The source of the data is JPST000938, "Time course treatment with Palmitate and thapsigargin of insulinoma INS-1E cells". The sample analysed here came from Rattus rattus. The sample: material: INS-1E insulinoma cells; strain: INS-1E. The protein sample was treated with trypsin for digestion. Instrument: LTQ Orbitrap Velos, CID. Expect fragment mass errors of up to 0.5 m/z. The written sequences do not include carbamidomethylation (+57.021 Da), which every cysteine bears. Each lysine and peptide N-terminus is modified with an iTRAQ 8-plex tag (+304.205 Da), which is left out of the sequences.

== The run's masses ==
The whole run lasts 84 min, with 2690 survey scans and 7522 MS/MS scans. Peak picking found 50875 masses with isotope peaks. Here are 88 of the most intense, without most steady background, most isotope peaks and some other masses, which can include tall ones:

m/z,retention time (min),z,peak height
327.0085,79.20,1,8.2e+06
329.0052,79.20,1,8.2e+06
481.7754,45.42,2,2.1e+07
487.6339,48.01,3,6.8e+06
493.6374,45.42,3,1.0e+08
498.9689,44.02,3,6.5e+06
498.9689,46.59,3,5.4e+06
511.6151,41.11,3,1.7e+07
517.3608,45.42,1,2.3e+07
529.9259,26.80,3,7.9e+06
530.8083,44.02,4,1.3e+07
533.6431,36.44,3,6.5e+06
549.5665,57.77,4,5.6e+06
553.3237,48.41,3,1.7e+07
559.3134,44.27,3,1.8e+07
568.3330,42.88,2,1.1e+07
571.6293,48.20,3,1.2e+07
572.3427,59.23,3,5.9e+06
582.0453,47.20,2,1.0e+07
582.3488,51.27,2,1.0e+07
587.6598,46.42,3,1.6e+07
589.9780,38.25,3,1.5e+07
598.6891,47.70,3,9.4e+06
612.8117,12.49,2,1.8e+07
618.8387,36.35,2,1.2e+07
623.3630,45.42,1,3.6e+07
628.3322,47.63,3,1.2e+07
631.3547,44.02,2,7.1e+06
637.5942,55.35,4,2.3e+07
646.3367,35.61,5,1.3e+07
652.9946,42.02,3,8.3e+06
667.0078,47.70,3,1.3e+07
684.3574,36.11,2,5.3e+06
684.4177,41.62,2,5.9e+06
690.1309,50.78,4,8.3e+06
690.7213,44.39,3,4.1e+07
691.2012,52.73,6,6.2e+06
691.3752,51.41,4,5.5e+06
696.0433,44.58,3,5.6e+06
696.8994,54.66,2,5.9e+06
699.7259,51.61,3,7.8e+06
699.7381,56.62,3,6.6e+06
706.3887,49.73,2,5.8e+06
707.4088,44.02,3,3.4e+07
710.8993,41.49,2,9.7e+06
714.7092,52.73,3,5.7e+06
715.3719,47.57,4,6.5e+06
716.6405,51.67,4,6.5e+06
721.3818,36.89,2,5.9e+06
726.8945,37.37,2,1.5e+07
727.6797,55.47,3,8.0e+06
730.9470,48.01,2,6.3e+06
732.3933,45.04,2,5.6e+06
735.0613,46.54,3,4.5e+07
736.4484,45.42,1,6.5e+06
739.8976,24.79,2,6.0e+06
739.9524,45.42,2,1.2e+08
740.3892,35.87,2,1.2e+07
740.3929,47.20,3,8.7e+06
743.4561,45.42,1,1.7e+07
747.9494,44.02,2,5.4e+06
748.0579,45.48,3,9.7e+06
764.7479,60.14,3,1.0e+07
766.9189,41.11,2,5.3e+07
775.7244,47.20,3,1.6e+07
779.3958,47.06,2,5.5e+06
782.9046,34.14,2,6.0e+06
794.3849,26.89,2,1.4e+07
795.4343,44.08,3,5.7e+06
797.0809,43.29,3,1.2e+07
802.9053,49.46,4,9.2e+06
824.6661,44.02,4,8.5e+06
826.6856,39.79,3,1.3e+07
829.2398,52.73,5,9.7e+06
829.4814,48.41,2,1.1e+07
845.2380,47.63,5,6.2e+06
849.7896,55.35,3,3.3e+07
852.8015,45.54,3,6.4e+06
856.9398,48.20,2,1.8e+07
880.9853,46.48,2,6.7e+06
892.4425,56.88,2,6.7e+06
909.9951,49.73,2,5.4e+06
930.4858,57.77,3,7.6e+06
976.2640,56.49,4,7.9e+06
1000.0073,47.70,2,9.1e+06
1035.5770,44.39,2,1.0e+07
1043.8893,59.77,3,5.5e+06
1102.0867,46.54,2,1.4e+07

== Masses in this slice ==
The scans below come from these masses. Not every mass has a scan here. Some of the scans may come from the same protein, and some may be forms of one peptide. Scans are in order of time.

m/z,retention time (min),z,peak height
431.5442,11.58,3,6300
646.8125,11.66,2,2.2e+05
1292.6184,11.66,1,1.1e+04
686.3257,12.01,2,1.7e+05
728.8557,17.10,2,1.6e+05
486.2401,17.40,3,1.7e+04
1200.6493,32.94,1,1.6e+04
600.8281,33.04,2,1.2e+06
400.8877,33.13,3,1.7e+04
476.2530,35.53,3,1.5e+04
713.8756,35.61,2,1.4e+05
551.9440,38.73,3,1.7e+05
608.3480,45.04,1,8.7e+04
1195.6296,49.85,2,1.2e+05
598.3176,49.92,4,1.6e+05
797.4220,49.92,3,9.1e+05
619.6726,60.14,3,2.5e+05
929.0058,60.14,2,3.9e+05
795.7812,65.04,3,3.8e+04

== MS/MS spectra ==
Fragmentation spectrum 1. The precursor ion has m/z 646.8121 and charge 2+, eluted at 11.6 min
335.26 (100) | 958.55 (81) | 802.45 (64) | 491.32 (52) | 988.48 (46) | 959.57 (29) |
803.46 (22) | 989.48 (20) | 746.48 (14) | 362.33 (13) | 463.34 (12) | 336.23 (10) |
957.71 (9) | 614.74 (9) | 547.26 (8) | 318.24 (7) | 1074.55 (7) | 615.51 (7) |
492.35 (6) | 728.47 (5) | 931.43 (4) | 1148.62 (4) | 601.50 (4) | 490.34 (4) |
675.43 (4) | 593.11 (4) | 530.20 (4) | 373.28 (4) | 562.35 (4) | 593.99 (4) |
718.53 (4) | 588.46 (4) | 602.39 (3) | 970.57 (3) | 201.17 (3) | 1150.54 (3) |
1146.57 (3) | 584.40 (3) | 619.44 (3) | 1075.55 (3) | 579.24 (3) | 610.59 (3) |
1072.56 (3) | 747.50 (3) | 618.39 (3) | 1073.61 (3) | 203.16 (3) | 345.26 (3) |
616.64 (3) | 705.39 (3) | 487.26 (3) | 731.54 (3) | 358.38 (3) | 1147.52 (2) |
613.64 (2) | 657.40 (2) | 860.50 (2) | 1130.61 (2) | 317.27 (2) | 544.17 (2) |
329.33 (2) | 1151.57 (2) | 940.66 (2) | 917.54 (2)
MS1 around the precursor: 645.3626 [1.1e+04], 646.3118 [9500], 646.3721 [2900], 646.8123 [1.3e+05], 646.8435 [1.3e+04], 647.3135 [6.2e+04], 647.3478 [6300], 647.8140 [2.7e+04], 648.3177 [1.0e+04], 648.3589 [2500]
Peptide: GEPSAPDCR
Confidence in the match: confident, 99%
Source protein: Rho guanine nucleotide exchange factor 1 (Arhgef1, Q9Z1I6, Rattus norvegicus)
Peak labels:
335.26 (100) "y2" | 958.55 (81) "b7" | 802.45 (64) "y7" | 491.32 (52) "b2" | 988.48 (46) "?" | 959.57 (29) "b7 M+1" |
803.46 (22) "y7 M+1" | 989.48 (20) "?" | 746.48 (14) "b5" | 362.33 (13) "b1" | 463.34 (12) "a2" | 336.23 (10) "?" |
957.71 (9) "?" | 614.74 (9) "?" | 547.26 (8) "y4" | 318.24 (7) "y2-17" | 1074.55 (7) "?" | 615.51 (7) "?" |
492.35 (6) "b2 M+1" | 728.47 (5) "b5-18" | 931.43 (4) "y8" | 1148.62 (4) "?" | 601.50 (4) "?" | 490.34 (4) "?" |
675.43 (4) "b4" | 593.11 (4) "?" | 530.20 (4) "?" | 373.28 (4) "?" | 562.35 (4) "?" | 593.99 (4) "?" |
718.53 (4) "?" | 588.46 (4) "b3" | 602.39 (3) "?" | 970.57 (3) "?" | 201.17 (3) "?" | 1150.54 (3) "?" |
1146.57 (3) "?" | 584.40 (3) "?" | 619.44 (3) "?" | 1075.55 (3) "?" | 579.24 (3) "?" | 610.59 (3) "?" |
1072.56 (3) "?" | 747.50 (3) "b5 M+1" | 618.39 (3) "y5" | 1073.61 (3) "?" | 203.16 (3) "?" | 345.26 (3) "?" |
616.64 (3) "?" | 705.39 (3) "y6" | 487.26 (3) "?" | 731.54 (3) "?" | 358.38 (3) "?" | 1147.52 (2) "?" |
613.64 (2) "?" | 657.40 (2) "b4-18" | 860.50 (2) "?" | 1130.61 (2) "?" | 317.27 (2) "y2-18" | 544.17 (2) "?" |
329.33 (2) "?" | 1151.57 (2) "?" | 940.66 (2) "?" | 917.54 (2) "?"

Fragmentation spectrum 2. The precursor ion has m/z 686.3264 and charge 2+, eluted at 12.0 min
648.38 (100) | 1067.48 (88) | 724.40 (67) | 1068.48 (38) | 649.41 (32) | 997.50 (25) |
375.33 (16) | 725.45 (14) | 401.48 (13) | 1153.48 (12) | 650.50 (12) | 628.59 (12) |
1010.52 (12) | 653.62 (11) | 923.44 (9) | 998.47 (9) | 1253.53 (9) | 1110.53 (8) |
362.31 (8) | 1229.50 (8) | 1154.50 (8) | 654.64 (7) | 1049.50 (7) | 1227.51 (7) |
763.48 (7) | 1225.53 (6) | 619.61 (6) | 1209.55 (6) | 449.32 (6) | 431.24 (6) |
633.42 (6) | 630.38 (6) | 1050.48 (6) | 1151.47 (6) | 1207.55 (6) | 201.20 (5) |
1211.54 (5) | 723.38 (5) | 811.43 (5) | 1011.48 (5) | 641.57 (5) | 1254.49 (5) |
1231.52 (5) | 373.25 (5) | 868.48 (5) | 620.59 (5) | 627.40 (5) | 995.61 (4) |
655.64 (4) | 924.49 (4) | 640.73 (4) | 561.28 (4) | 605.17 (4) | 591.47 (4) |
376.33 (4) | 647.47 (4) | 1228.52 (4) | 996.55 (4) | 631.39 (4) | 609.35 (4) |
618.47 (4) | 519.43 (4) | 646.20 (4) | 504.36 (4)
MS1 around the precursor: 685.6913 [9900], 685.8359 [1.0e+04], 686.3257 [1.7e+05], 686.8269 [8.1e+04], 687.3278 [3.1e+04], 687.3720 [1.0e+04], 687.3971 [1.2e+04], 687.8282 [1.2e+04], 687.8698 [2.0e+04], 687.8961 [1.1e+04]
Peptide: GSCDSGELSR
Confidence in the match: confident, 99%
Source protein: Iron-responsive element-binding protein 2 (Ireb2, Q62751, Rattus norvegicus)
Peak labels:
648.38 (100) "y6" | 1067.48 (88) "?" | 724.40 (67) "b4" | 1068.48 (38) "?" | 649.41 (32) "y6 M+1" | 997.50 (25) "b7" |
375.33 (16) "y3" | 725.45 (14) "b4 M+1" | 401.48 (13) "?" | 1153.48 (12) "?" | 650.50 (12) "?" | 628.59 (12) "?" |
1010.52 (12) "y9" | 653.62 (11) "?" | 923.44 (9) "y8" | 998.47 (9) "b7 M+1" | 1253.53 (9) "?" | 1110.53 (8) "b8" |
362.31 (8) "b1" | 1229.50 (8) "?" | 1154.50 (8) "?" | 654.64 (7) "?" | 1049.50 (7) "?" | 1227.51 (7) "?" |
763.48 (7) "y7" | 1225.53 (6) "?" | 619.61 (6) "?" | 1209.55 (6) "?" | 449.32 (6) "b2" | 431.24 (6) "b2-18" |
633.42 (6) "?" | 630.38 (6) "y6-18" | 1050.48 (6) "?" | 1151.47 (6) "?" | 1207.55 (6) "?" | 201.20 (5) "?" |
1211.54 (5) "?" | 723.38 (5) "?" | 811.43 (5) "b5" | 1011.48 (5) "y9 M+1" | 641.57 (5) "?" | 1254.49 (5) "?" |
1231.52 (5) "?" | 373.25 (5) "?" | 868.48 (5) "b6" | 620.59 (5) "?" | 627.40 (5) "?" | 995.61 (4) "?" |
655.64 (4) "?" | 924.49 (4) "y8 M+1" | 640.73 (4) "?" | 561.28 (4) "y5" | 605.17 (4) "?" | 591.47 (4) "b3-18" |
376.33 (4) "y3 M+1" | 647.47 (4) "?" | 1228.52 (4) "?" | 996.55 (4) "?" | 631.39 (4) "?" | 609.35 (4) "b3" |
618.47 (4) "?" | 519.43 (4) "?" | 646.20 (4) "?" | 504.36 (4) "y4"

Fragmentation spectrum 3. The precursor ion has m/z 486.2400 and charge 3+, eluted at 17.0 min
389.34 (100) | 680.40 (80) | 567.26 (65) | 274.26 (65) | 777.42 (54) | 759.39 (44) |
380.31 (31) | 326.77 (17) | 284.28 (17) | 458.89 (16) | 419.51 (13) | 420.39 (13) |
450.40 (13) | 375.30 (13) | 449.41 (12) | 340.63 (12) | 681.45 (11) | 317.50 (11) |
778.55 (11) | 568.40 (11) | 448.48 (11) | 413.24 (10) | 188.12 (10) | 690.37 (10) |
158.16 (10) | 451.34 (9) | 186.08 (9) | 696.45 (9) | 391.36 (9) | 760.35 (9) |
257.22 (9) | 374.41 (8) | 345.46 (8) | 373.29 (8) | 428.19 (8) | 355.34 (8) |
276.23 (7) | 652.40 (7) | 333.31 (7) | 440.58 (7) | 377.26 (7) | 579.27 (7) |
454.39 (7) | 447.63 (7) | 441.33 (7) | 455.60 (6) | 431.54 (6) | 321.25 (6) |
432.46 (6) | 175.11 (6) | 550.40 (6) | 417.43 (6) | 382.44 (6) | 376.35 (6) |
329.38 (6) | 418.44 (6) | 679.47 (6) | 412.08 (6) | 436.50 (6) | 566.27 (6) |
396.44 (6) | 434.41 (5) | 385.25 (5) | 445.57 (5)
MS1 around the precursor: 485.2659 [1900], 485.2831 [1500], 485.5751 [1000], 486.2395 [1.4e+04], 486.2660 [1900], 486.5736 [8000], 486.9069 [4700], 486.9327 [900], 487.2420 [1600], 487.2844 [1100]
Peptide: DM(ox)IPTEM(ox)QR
Confidence in the match: confident, 99%
Source protein: Rho guanine nucleotide exchange factor 1 (Arhgef1, Q9Z1I6, Rattus norvegicus)
Peak labels:
389.34 (100) "y6(2+) or b4(2+)" | 680.40 (80) "y5 or b3" | 567.26 (65) "b2" | 274.26 (65) "?" | 777.42 (54) "y6 or b4" | 759.39 (44) "?" |
380.31 (31) "b4-18(2+) or y6-18(2+)" | 326.77 (17) "?" | 284.28 (17) "?" | 458.89 (16) "?" | 419.51 (13) "?" | 420.39 (13) "?" |
450.40 (13) "y3" | 375.30 (13) "?" | 449.41 (12) "?" | 340.63 (12) "y5(2+)" | 681.45 (11) "?" | 317.50 (11) "?" |
778.55 (11) "?" | 568.40 (11) "b2 M+1" | 448.48 (11) "?" | 413.24 (10) "?" | 188.12 (10) "?" | 690.37 (10) "?" |
158.16 (10) "y1-17" | 451.34 (9) "?" | 186.08 (9) "?" | 696.45 (9) "?" | 391.36 (9) "?" | 760.35 (9) "?" |
257.22 (9) "?" | 374.41 (8) "?" | 345.46 (8) "?" | 373.29 (8) "?" | 428.19 (8) "?" | 355.34 (8) "?" |
276.23 (7) "?" | 652.40 (7) "a3" | 333.31 (7) "?" | 440.58 (7) "?" | 377.26 (7) "?" | 579.27 (7) "y4" |
454.39 (7) "?" | 447.63 (7) "?" | 441.33 (7) "?" | 455.60 (6) "?" | 431.54 (6) "?" | 321.25 (6) "?" |
432.46 (6) "?" | 175.11 (6) "y1" | 550.40 (6) "?" | 417.43 (6) "?" | 382.44 (6) "?" | 376.35 (6) "?" |
329.38 (6) "?" | 418.44 (6) "?" | 679.47 (6) "?" | 412.08 (6) "?" | 436.50 (6) "?" | 566.27 (6) "?" |
396.44 (6) "?" | 434.41 (5) "?" | 385.25 (5) "?" | 445.57 (5) "?"

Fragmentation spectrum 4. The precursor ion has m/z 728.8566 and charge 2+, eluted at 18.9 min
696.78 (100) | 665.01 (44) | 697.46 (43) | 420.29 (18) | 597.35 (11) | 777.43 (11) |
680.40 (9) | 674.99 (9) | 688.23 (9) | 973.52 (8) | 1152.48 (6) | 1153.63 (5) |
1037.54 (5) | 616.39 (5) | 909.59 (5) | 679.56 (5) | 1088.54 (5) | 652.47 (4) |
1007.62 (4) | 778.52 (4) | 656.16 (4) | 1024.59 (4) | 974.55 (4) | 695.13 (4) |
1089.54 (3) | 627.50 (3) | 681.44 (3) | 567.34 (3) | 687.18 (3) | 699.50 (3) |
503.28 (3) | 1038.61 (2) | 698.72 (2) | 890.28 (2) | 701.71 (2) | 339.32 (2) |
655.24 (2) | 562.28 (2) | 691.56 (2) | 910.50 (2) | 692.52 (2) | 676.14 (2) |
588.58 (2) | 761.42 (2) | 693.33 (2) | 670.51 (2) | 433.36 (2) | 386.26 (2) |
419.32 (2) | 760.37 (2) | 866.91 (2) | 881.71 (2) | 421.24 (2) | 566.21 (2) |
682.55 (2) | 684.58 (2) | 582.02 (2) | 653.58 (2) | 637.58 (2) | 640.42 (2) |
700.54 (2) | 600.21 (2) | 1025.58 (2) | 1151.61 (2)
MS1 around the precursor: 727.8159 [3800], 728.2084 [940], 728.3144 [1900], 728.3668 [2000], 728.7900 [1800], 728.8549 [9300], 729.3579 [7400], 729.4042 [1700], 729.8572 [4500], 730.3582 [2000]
Peptide: DM(ox)IPTEM(ox)QR
Confidence in the match: fairly confident, 90%
Source protein: Rho guanine nucleotide exchange factor 1 (Arhgef1, Q9Z1I6, Rattus norvegicus)
Peak labels:
696.78 (100) "?" | 665.01 (44) "?" | 697.46 (43) "?" | 420.29 (18) "b1" | 597.35 (11) "?" | 777.43 (11) "y6 or b4" |
680.40 (9) "y5 or b3" | 674.99 (9) "?" | 688.23 (9) "?" | 973.52 (8) "?" | 1152.48 (6) "?" | 1153.63 (5) "?" |
1037.54 (5) "y8" | 616.39 (5) "?" | 909.59 (5) "?" | 679.56 (5) "?" | 1088.54 (5) "?" | 652.47 (4) "a3" |
1007.62 (4) "b6" | 778.52 (4) "?" | 656.16 (4) "?" | 1024.59 (4) "?" | 974.55 (4) "?" | 695.13 (4) "?" |
1089.54 (3) "?" | 627.50 (3) "?" | 681.44 (3) "?" | 567.34 (3) "b2" | 687.18 (3) "?" | 699.50 (3) "?" |
503.28 (3) "?" | 1038.61 (2) "y8 M+1" | 698.72 (2) "?" | 890.28 (2) "?" | 701.71 (2) "?" | 339.32 (2) "?" |
655.24 (2) "?" | 562.28 (2) "y4-17" | 691.56 (2) "?" | 910.50 (2) "?" | 692.52 (2) "?" | 676.14 (2) "?" |
588.58 (2) "?" | 761.42 (2) "?" | 693.33 (2) "?" | 670.51 (2) "?" | 433.36 (2) "?" | 386.26 (2) "?" |
419.32 (2) "?" | 760.37 (2) "?" | 866.91 (2) "?" | 881.71 (2) "?" | 421.24 (2) "b1 M+1" | 566.21 (2) "?" |
682.55 (2) "?" | 684.58 (2) "?" | 582.02 (2) "?" | 653.58 (2) "?" | 637.58 (2) "?" | 640.42 (2) "?" |
700.54 (2) "?" | 600.21 (2) "?" | 1025.58 (2) "?" | 1151.61 (2) "?"

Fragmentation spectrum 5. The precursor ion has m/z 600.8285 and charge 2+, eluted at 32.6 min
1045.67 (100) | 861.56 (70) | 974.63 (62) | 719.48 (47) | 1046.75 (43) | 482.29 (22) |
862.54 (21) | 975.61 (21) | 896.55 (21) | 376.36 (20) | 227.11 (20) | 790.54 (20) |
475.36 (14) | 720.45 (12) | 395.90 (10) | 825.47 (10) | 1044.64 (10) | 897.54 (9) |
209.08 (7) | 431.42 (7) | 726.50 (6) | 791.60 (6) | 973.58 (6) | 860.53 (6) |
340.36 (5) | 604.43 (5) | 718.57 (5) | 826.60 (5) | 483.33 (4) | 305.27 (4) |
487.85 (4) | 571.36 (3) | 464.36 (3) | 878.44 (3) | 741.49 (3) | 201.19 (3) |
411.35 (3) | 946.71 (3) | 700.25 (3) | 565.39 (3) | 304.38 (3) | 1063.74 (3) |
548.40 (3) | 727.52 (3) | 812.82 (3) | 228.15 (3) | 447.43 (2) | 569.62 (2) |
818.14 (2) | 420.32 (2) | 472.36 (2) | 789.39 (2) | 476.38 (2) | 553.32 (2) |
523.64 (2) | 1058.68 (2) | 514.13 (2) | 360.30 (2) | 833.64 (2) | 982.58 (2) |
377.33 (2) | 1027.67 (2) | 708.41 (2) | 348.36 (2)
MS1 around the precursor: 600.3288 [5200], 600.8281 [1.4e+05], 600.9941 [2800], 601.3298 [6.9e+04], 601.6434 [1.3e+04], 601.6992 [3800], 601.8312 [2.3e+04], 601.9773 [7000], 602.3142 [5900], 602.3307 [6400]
Peptide: AVEDAALAH
Confidence in the match: confident, 99%
Source protein: non-specific serine/threonine protein kinase (Mapkapk2, Q80ZF4, Rattus norvegicus)
Peak labels:
1045.67 (100) "b8" | 861.56 (70) "b6" | 974.63 (62) "b7" | 719.48 (47) "b4" | 1046.75 (43) "b8 M+1" | 482.29 (22) "y5" |
862.54 (21) "b6 M+1" | 975.61 (21) "b7 M+1" | 896.55 (21) "?" | 376.36 (20) "b1" | 227.11 (20) "y2" | 790.54 (20) "b5" |
475.36 (14) "b2" | 720.45 (12) "b4 M+1" | 395.90 (10) "?" | 825.47 (10) "y8" | 1044.64 (10) "?" | 897.54 (9) "?" |
209.08 (7) "?" | 431.42 (7) "?" | 726.50 (6) "y7" | 791.60 (6) "b5 M+1" | 973.58 (6) "?" | 860.53 (6) "?" |
340.36 (5) "y3" | 604.43 (5) "b3" | 718.57 (5) "?" | 826.60 (5) "y8 M+1" | 483.33 (4) "y5 M+1" | 305.27 (4) "?" |
487.85 (4) "?" | 571.36 (3) "?" | 464.36 (3) "y5-18" | 878.44 (3) "?" | 741.49 (3) "?" | 201.19 (3) "?" |
411.35 (3) "y4" | 946.71 (3) "?" | 700.25 (3) "?" | 565.39 (3) "?" | 304.38 (3) "?" | 1063.74 (3) "?" |
548.40 (3) "?" | 727.52 (3) "y7 M+1" | 812.82 (3) "?" | 228.15 (3) "?" | 447.43 (2) "a2" | 569.62 (2) "?" |
818.14 (2) "?" | 420.32 (2) "?" | 472.36 (2) "?" | 789.39 (2) "?" | 476.38 (2) "b2 M+1" | 553.32 (2) "?" |
523.64 (2) "?" | 1058.68 (2) "?" | 514.13 (2) "?" | 360.30 (2) "?" | 833.64 (2) "?" | 982.58 (2) "?" |
377.33 (2) "b1 M+1" | 1027.67 (2) "b8-18" | 708.41 (2) "y7-18" | 348.36 (2) "a1"

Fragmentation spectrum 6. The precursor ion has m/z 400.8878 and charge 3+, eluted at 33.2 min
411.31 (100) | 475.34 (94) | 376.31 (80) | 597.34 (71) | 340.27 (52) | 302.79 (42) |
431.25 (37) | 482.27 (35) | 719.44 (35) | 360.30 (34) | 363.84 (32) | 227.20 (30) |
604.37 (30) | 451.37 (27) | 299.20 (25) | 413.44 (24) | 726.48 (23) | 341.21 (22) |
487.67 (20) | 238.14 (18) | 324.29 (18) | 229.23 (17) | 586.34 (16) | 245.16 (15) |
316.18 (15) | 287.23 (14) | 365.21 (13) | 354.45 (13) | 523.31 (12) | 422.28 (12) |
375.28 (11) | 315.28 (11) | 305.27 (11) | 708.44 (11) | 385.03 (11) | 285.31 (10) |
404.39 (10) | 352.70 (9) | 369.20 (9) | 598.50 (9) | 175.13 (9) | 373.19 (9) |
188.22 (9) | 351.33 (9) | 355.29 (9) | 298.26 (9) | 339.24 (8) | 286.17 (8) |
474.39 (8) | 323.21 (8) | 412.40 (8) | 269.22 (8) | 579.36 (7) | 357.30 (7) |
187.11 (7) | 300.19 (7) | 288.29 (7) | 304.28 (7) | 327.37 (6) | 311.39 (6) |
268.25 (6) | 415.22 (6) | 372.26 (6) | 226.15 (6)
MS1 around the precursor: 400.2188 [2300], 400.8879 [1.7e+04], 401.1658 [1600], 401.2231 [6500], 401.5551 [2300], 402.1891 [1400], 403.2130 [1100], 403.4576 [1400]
The same neutral mass as scan 5, in a different charge state. Shared peaks include that scan's b2, b3, b4, y2, y3, y4, y5 and y7.
Peptide: AVEDAALAH
Confidence in the match: confident, 99%
Source protein: non-specific serine/threonine protein kinase (Mapkapk2, Q80ZF4, Rattus norvegicus)
Peak labels:
411.31 (100) "y4" | 475.34 (94) "b2" | 376.31 (80) "b1" | 597.34 (71) "y6" | 340.27 (52) "y3" | 302.79 (42) "?" |
431.25 (37) "b6(2+)" | 482.27 (35) "y5" | 719.44 (35) "b4" | 360.30 (34) "b4(2+)" | 363.84 (32) "y7(2+)" | 227.20 (30) "y2" |
604.37 (30) "b3" | 451.37 (27) "?" | 299.20 (25) "y6(2+)" | 413.44 (24) "y8(2+)" | 726.48 (23) "y7" | 341.21 (22) "?" |
487.67 (20) "?" | 238.14 (18) "?" | 324.29 (18) "?" | 229.23 (17) "?" | 586.34 (16) "?" | 245.16 (15) "?" |
316.18 (15) "?" | 287.23 (14) "?" | 365.21 (13) "?" | 354.45 (13) "?" | 523.31 (12) "b8(2+)" | 422.28 (12) "?" |
375.28 (11) "?" | 315.28 (11) "?" | 305.27 (11) "?" | 708.44 (11) "?" | 385.03 (11) "?" | 285.31 (10) "?" |
404.39 (10) "?" | 352.70 (9) "?" | 369.20 (9) "?" | 598.50 (9) "y6 M+1" | 175.13 (9) "?" | 373.19 (9) "?" |
188.22 (9) "?" | 351.33 (9) "?" | 355.29 (9) "?" | 298.26 (9) "?" | 339.24 (8) "?" | 286.17 (8) "?" |
474.39 (8) "?" | 323.21 (8) "?" | 412.40 (8) "y4 M+1" | 269.22 (8) "?" | 579.36 (7) "y6-18" | 357.30 (7) "?" |
187.11 (7) "?" | 300.19 (7) "?" | 288.29 (7) "?" | 304.28 (7) "?" | 327.37 (6) "?" | 311.39 (6) "?" |
268.25 (6) "?" | 415.22 (6) "?" | 372.26 (6) "?" | 226.15 (6) "?"

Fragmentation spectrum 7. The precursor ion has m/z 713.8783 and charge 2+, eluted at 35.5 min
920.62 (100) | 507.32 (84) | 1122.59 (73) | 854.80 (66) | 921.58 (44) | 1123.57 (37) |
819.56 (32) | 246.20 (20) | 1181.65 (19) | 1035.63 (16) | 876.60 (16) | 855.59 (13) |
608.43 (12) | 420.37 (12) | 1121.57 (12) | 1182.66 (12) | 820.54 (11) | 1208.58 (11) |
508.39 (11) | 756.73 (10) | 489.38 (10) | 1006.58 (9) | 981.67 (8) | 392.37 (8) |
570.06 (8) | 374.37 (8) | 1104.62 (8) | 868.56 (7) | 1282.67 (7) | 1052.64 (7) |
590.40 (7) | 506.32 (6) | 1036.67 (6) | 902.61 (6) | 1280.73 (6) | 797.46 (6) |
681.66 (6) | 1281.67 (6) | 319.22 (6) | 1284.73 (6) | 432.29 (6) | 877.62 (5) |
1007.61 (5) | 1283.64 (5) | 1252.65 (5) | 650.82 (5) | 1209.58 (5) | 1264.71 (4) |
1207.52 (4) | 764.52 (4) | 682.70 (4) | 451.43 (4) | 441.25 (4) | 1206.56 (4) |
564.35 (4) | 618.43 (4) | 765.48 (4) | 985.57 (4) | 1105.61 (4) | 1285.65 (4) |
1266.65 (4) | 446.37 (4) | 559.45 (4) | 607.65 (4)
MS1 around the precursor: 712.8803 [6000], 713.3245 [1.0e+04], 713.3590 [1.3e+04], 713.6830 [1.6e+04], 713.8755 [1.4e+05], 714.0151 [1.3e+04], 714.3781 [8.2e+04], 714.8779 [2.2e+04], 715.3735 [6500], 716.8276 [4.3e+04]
Peptide: SDTPYLAEAR
Confidence in the match: confident, 99%
Source protein: Phosphatase and actin regulator 1 (Phactr1, P62024, Rattus norvegicus)
Peak labels:
920.62 (100) "y8" | 507.32 (84) "b2" | 1122.59 (73) "?" | 854.80 (66) "?" | 921.58 (44) "y8 M+1" | 1123.57 (37) "?" |
819.56 (32) "y7" | 246.20 (20) "y2" | 1181.65 (19) "b8" | 1035.63 (16) "y9" | 876.60 (16) "?" | 855.59 (13) "?" |
608.43 (12) "b3" | 420.37 (12) "?" | 1121.57 (12) "?" | 1182.66 (12) "b8 M+1" | 820.54 (11) "y7 M+1" | 1208.58 (11) "?" |
508.39 (11) "b2 M+1" | 756.73 (10) "?" | 489.38 (10) "b2-18" | 1006.58 (9) "?" | 981.67 (8) "b6" | 392.37 (8) "b1" |
570.06 (8) "?" | 374.37 (8) "?" | 1104.62 (8) "?" | 868.56 (7) "b5" | 1282.67 (7) "?" | 1052.64 (7) "b7" |
590.40 (7) "b3-18" | 506.32 (6) "?" | 1036.67 (6) "y9 M+1" | 902.61 (6) "y8-18" | 1280.73 (6) "?" | 797.46 (6) "?" |
681.66 (6) "?" | 1281.67 (6) "?" | 319.22 (6) "?" | 1284.73 (6) "?" | 432.29 (6) "?" | 877.62 (5) "?" |
1007.61 (5) "?" | 1283.64 (5) "?" | 1252.65 (5) "b9" | 650.82 (5) "?" | 1209.58 (5) "?" | 1264.71 (4) "?" |
1207.52 (4) "?" | 764.52 (4) "?" | 682.70 (4) "?" | 451.43 (4) "?" | 441.25 (4) "?" | 1206.56 (4) "?" |
564.35 (4) "?" | 618.43 (4) "?" | 765.48 (4) "?" | 985.57 (4) "?" | 1105.61 (4) "?" | 1285.65 (4) "?" |
1266.65 (4) "?" | 446.37 (4) "y4" | 559.45 (4) "y5" | 607.65 (4) "?"

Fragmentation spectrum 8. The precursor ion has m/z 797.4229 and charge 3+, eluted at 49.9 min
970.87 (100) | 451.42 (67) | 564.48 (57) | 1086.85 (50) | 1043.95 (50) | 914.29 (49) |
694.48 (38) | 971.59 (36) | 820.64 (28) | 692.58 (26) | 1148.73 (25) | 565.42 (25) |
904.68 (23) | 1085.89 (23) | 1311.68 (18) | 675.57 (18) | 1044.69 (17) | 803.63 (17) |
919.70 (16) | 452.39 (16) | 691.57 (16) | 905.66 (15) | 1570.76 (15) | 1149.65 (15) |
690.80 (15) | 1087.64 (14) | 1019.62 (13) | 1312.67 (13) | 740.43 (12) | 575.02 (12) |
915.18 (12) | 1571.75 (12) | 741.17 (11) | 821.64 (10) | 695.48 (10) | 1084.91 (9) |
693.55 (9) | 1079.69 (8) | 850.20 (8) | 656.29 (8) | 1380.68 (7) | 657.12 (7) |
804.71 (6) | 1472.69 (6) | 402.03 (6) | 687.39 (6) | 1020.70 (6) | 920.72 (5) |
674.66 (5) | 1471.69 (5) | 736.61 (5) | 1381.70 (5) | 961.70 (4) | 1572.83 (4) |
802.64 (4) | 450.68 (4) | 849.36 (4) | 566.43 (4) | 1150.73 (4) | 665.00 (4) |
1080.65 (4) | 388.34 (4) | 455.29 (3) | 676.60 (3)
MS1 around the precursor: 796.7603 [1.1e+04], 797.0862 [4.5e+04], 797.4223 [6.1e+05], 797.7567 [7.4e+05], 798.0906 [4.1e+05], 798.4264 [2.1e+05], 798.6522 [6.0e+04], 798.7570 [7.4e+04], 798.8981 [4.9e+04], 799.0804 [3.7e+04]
Peptide: M(ox)IEPIDEYCVQQLK
Confidence in the match: confident, 99%
Source protein: Heat shock protein HSP 90-alpha (Hsp90aa1, P82995, Rattus norvegicus)
Peak labels:
970.87 (100) "b13(2+)" | 451.42 (67) "y1" | 564.48 (57) "y2" | 1086.85 (50) "?" | 1043.95 (50) "?" | 914.29 (49) "b12(2+)" |
694.48 (38) "b3" | 971.59 (36) "?" | 820.64 (28) "y4" | 692.58 (26) "y3" | 1148.73 (25) "b7" | 565.42 (25) "?" |
904.68 (23) "b5 or y12-18(2+)" | 1085.89 (23) "?" | 1311.68 (18) "b8" | 675.57 (18) "y3-17" | 1044.69 (17) "?" | 803.63 (17) "y4-17" |
919.70 (16) "y5" | 452.39 (16) "?" | 691.57 (16) "?" | 905.66 (15) "?" | 1570.76 (15) "b10" | 1149.65 (15) "b7 M+1" |
690.80 (15) "?" | 1087.64 (14) "?" | 1019.62 (13) "b6" | 1312.67 (13) "b8 M+1" | 740.43 (12) "?" | 575.02 (12) "b7(2+)" |
915.18 (12) "?" | 1571.75 (12) "b10 M+1" | 741.17 (11) "?" | 821.64 (10) "y4 M+1" | 695.48 (10) "b3 M+1" | 1084.91 (9) "?" |
693.55 (9) "y3 M+1" | 1079.69 (8) "y6" | 850.20 (8) "b11(2+)" | 656.29 (8) "b8(2+)" | 1380.68 (7) "?" | 657.12 (7) "?" |
804.71 (6) "y4-17 M+1" | 1472.69 (6) "b9 M+1" | 402.03 (6) "?" | 687.39 (6) "?" | 1020.70 (6) "b6 M+1" | 920.72 (5) "y5 M+1" |
674.66 (5) "?" | 1471.69 (5) "b9" | 736.61 (5) "b9(2+)" | 1381.70 (5) "?" | 961.70 (4) "?" | 1572.83 (4) "?" |
802.64 (4) "y4-18" | 450.68 (4) "?" | 849.36 (4) "?" | 566.43 (4) "?" | 1150.73 (4) "?" | 665.00 (4) "?" |
1080.65 (4) "y6 M+1" | 388.34 (4) "?" | 455.29 (3) "?" | 676.60 (3) "y3-17 M+1"

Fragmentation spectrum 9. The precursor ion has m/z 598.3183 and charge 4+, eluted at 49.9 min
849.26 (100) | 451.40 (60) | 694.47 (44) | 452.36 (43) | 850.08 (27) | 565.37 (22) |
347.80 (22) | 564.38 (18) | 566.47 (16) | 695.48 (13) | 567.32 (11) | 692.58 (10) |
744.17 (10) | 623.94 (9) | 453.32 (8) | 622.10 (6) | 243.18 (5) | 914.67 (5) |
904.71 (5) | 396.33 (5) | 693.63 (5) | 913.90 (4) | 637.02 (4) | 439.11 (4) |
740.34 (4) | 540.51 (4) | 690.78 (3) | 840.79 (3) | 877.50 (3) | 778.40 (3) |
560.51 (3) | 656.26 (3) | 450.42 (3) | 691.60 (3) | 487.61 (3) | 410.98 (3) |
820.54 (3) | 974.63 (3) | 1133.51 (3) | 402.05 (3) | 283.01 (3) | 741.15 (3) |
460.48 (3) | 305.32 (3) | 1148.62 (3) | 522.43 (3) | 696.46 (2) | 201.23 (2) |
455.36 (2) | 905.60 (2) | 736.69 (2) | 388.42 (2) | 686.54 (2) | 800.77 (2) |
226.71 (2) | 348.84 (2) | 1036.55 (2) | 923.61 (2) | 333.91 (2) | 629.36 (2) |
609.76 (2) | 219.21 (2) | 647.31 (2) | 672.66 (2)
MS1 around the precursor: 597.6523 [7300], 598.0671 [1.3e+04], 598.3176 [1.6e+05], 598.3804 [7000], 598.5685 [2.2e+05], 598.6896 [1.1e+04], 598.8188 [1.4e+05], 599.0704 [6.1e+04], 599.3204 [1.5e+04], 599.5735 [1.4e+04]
Same neutral mass as scan 8, in a different charge state and at about the same time. Recurring here: that scan's b3, b7, y1, y2, y3 and y4.
Peptide: M(ox)IEPIDEYCVQQLK
Confidence in the match: confident, 99%
Source protein: Heat shock protein HSP 90-alpha (Hsp90aa1, P82995, Rattus norvegicus)
Peak labels:
849.26 (100) "y11(2+)" | 451.40 (60) "y1" | 694.47 (44) "b3" | 452.36 (43) "?" | 850.08 (27) "?" | 565.37 (22) "b2" |
347.80 (22) "b3(2+)" | 564.38 (18) "y2" | 566.47 (16) "?" | 695.48 (13) "b3 M+1" | 567.32 (11) "?" | 692.58 (10) "y3" |
744.17 (10) "y9(2+)" | 623.94 (9) "?" | 453.32 (8) "?" | 622.10 (6) "y7(2+)" | 243.18 (5) "?" | 914.67 (5) "?" |
904.71 (5) "?" | 396.33 (5) "?" | 693.63 (5) "y3 M+1" | 913.90 (4) "?" | 637.02 (4) "?" | 439.11 (4) "?" |
740.34 (4) "?" | 540.51 (4) "?" | 690.78 (3) "?" | 840.79 (3) "?" | 877.50 (3) "?" | 778.40 (3) "?" |
560.51 (3) "?" | 656.26 (3) "?" | 450.42 (3) "?" | 691.60 (3) "?" | 487.61 (3) "?" | 410.98 (3) "?" |
820.54 (3) "y4" | 974.63 (3) "?" | 1133.51 (3) "?" | 402.05 (3) "?" | 283.01 (3) "?" | 741.15 (3) "?" |
460.48 (3) "?" | 305.32 (3) "?" | 1148.62 (3) "b7" | 522.43 (3) "?" | 696.46 (2) "?" | 201.23 (2) "?" |
455.36 (2) "?" | 905.60 (2) "?" | 736.69 (2) "?" | 388.42 (2) "?" | 686.54 (2) "y8(2+)" | 800.77 (2) "?" |
226.71 (2) "?" | 348.84 (2) "?" | 1036.55 (2) "?" | 923.61 (2) "?" | 333.91 (2) "?" | 629.36 (2) "?" |
609.76 (2) "?" | 219.21 (2) "?" | 647.31 (2) "?" | 672.66 (2) "?"

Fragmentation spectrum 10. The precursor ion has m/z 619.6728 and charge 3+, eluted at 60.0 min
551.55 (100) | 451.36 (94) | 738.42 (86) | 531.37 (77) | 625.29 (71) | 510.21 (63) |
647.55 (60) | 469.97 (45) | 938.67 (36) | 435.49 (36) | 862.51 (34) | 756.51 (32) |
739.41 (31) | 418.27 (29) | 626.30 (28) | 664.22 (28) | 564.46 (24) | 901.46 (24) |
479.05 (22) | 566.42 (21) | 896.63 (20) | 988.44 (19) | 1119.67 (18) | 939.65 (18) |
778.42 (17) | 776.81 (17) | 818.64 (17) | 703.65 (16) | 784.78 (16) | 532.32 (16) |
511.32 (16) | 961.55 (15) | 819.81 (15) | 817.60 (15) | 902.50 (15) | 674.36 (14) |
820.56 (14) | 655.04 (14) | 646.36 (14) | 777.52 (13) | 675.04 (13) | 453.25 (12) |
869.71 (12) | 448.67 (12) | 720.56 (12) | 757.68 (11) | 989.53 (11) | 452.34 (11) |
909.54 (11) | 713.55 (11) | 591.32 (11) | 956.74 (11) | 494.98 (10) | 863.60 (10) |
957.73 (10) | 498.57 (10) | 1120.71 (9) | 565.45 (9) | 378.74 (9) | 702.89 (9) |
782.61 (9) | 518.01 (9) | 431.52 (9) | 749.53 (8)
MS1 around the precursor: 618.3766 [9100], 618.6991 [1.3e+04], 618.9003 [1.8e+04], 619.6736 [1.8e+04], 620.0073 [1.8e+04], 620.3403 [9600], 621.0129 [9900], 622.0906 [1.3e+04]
Peptide: LLPQLSYLDGYDR
Confidence in the match: confident, 99%
Source protein: Acidic leucine-rich nuclear phosphoprotein 32 family member B (Anp32b, Q9EST6, Rattus norvegicus)
Peak labels:
551.55 (100) "y9(2+) or b7-18(2+)" | 451.36 (94) "y7(2+)" | 738.42 (86) "y6" | 531.37 (77) "b2" | 625.29 (71) "y5" | 510.21 (63) "y4" |
647.55 (60) "?" | 469.97 (45) "b6-18(2+)" | 938.67 (36) "?" | 435.49 (36) "b5(2+)" | 862.51 (34) "?" | 756.51 (32) "b4" |
739.41 (31) "y6 M+1" | 418.27 (29) "b1" | 626.30 (28) "y5 M+1" | 664.22 (28) "?" | 564.46 (24) "?" | 901.46 (24) "y7" |
479.05 (22) "b6(2+)" | 566.42 (21) "?" | 896.63 (20) "?" | 988.44 (19) "y8" | 1119.67 (18) "b7" | 939.65 (18) "?" |
778.42 (17) "?" | 776.81 (17) "?" | 818.64 (17) "?" | 703.65 (16) "?" | 784.78 (16) "?" | 532.32 (16) "b2 M+1" |
511.32 (16) "y4 M+1" | 961.55 (15) "?" | 819.81 (15) "?" | 817.60 (15) "?" | 902.50 (15) "y7 M+1" | 674.36 (14) "b9(2+)" |
820.56 (14) "?" | 655.04 (14) "?" | 646.36 (14) "?" | 777.52 (13) "?" | 675.04 (13) "?" | 453.25 (12) "y3" |
869.71 (12) "?" | 448.67 (12) "?" | 720.56 (12) "y12(2+)" | 757.68 (11) "b4 M+1" | 989.53 (11) "y8 M+1" | 452.34 (11) "?" |
909.54 (11) "?" | 713.55 (11) "?" | 591.32 (11) "?" | 956.74 (11) "?" | 494.98 (10) "y8(2+)" | 863.60 (10) "?" |
957.73 (10) "?" | 498.57 (10) "?" | 1120.71 (9) "b7 M+1" | 565.45 (9) "?" | 378.74 (9) "?" | 702.89 (9) "b10(2+)" |
782.61 (9) "?" | 518.01 (9) "?" | 431.52 (9) "?" | 749.53 (8) "?"

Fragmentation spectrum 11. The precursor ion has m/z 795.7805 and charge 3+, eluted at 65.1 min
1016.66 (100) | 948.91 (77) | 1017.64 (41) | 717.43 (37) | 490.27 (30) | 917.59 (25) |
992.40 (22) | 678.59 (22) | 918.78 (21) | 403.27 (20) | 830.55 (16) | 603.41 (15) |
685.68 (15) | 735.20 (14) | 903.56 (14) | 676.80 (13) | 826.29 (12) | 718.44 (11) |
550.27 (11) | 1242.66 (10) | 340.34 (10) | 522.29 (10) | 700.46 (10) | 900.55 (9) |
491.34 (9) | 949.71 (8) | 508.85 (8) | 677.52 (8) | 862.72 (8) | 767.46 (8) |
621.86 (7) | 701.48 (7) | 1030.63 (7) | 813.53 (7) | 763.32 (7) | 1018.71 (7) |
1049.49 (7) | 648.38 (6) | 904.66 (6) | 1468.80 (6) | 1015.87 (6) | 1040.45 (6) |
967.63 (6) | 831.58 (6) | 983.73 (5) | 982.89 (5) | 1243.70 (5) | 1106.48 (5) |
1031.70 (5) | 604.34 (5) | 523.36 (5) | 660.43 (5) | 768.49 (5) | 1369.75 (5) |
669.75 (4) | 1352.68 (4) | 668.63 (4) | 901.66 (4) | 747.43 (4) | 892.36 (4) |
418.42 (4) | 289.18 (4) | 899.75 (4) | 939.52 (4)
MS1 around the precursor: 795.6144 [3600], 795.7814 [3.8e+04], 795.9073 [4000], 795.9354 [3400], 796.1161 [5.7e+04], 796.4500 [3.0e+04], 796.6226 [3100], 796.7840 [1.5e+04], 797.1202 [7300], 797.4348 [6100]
Peptide: IIEENIPELLSLNLSNNR
Confidence in the match: confident, 99%
Source protein: Nuclear RNA export factor 1 (Nxf1, O88984, Rattus norvegicus)
Peak labels:
1016.66 (100) "b6" | 948.91 (77) "b14(2+)" | 1017.64 (41) "b6 M+1" | 717.43 (37) "y6" | 490.27 (30) "y4" | 917.59 (25) "y8" |
992.40 (22) "b15(2+)" | 678.59 (22) "b9(2+)" | 918.78 (21) "?" | 403.27 (20) "y3" | 830.55 (16) "y7" | 603.41 (15) "y5" |
685.68 (15) "y12(2+)" | 735.20 (14) "b10(2+)" | 903.56 (14) "b5" | 676.80 (13) "?" | 826.29 (12) "b12-18(2+)" | 718.44 (11) "y6 M+1" |
550.27 (11) "?" | 1242.66 (10) "b8" | 340.34 (10) "?" | 522.29 (10) "?" | 700.46 (10) "y6-17" | 900.55 (9) "y8-17" |
491.34 (9) "y4 M+1" | 949.71 (8) "?" | 508.85 (8) "b6(2+)" | 677.52 (8) "?" | 862.72 (8) "?" | 767.46 (8) "?" |
621.86 (7) "?" | 701.48 (7) "?" | 1030.63 (7) "y9" | 813.53 (7) "y7-17" | 763.32 (7) "?" | 1018.71 (7) "?" |
1049.49 (7) "?" | 648.38 (6) "?" | 904.66 (6) "b5 M+1" | 1468.80 (6) "b10" | 1015.87 (6) "?" | 1040.45 (6) "?" |
967.63 (6) "?" | 831.58 (6) "y7 M+1" | 983.73 (5) "?" | 982.89 (5) "?" | 1243.70 (5) "b8 M+1" | 1106.48 (5) "?" |
1031.70 (5) "y9 M+1" | 604.34 (5) "y5 M+1" | 523.36 (5) "?" | 660.43 (5) "b3" | 768.49 (5) "?" | 1369.75 (5) "y12" |
669.75 (4) "?" | 1352.68 (4) "?" | 668.63 (4) "?" | 901.66 (4) "y8-17 M+1" | 747.43 (4) "?" | 892.36 (4) "?" |
418.42 (4) "b1" | 289.18 (4) "y2" | 899.75 (4) "?" | 939.52 (4) "?"

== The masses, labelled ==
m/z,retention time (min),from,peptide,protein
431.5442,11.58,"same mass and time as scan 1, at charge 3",GEPSAPDCR,Arhgef1
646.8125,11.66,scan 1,GEPSAPDCR,Arhgef1
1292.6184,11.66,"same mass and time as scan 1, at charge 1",GEPSAPDCR,Arhgef1
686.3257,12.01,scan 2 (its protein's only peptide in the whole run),GSCDSGELSR,Ireb2 (rests on one peptide)
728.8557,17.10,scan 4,DM(ox)IPTEM(ox)QR,Arhgef1
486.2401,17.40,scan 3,DM(ox)IPTEM(ox)QR,Arhgef1
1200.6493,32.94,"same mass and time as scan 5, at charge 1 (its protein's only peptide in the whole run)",AVEDAALAH,Mapkapk2 (rests on one peptide)
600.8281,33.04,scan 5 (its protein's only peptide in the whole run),AVEDAALAH,Mapkapk2 (rests on one peptide)
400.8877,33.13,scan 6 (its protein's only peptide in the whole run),AVEDAALAH,Mapkapk2 (rests on one peptide)
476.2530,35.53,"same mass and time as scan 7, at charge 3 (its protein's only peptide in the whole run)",SDTPYLAEAR,Phactr1 (rests on one peptide)
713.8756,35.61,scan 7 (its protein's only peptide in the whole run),SDTPYLAEAR,Phactr1 (rests on one peptide)
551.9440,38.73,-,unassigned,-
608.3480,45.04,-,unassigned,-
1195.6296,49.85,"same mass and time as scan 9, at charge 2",M(ox)IEPIDEYCVQQLK,Hsp90aa1
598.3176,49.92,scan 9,M(ox)IEPIDEYCVQQLK,Hsp90aa1
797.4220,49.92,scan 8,M(ox)IEPIDEYCVQQLK,Hsp90aa1
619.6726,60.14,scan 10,LLPQLSYLDGYDR,Anp32b
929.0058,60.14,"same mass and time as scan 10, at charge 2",LLPQLSYLDGYDR,Anp32b
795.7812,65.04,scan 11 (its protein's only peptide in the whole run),IIEENIPELLSLNLSNNR,Nxf1 (rests on one peptide)

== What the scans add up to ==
- Scans 1, 3 and 4: 2 peptides of Rho guanine nucleotide exchange factor 1 (Arhgef1, Q9Z1I6, Rattus norvegicus). These scans cover residues 275-283 and 554-562 of its 919 residues.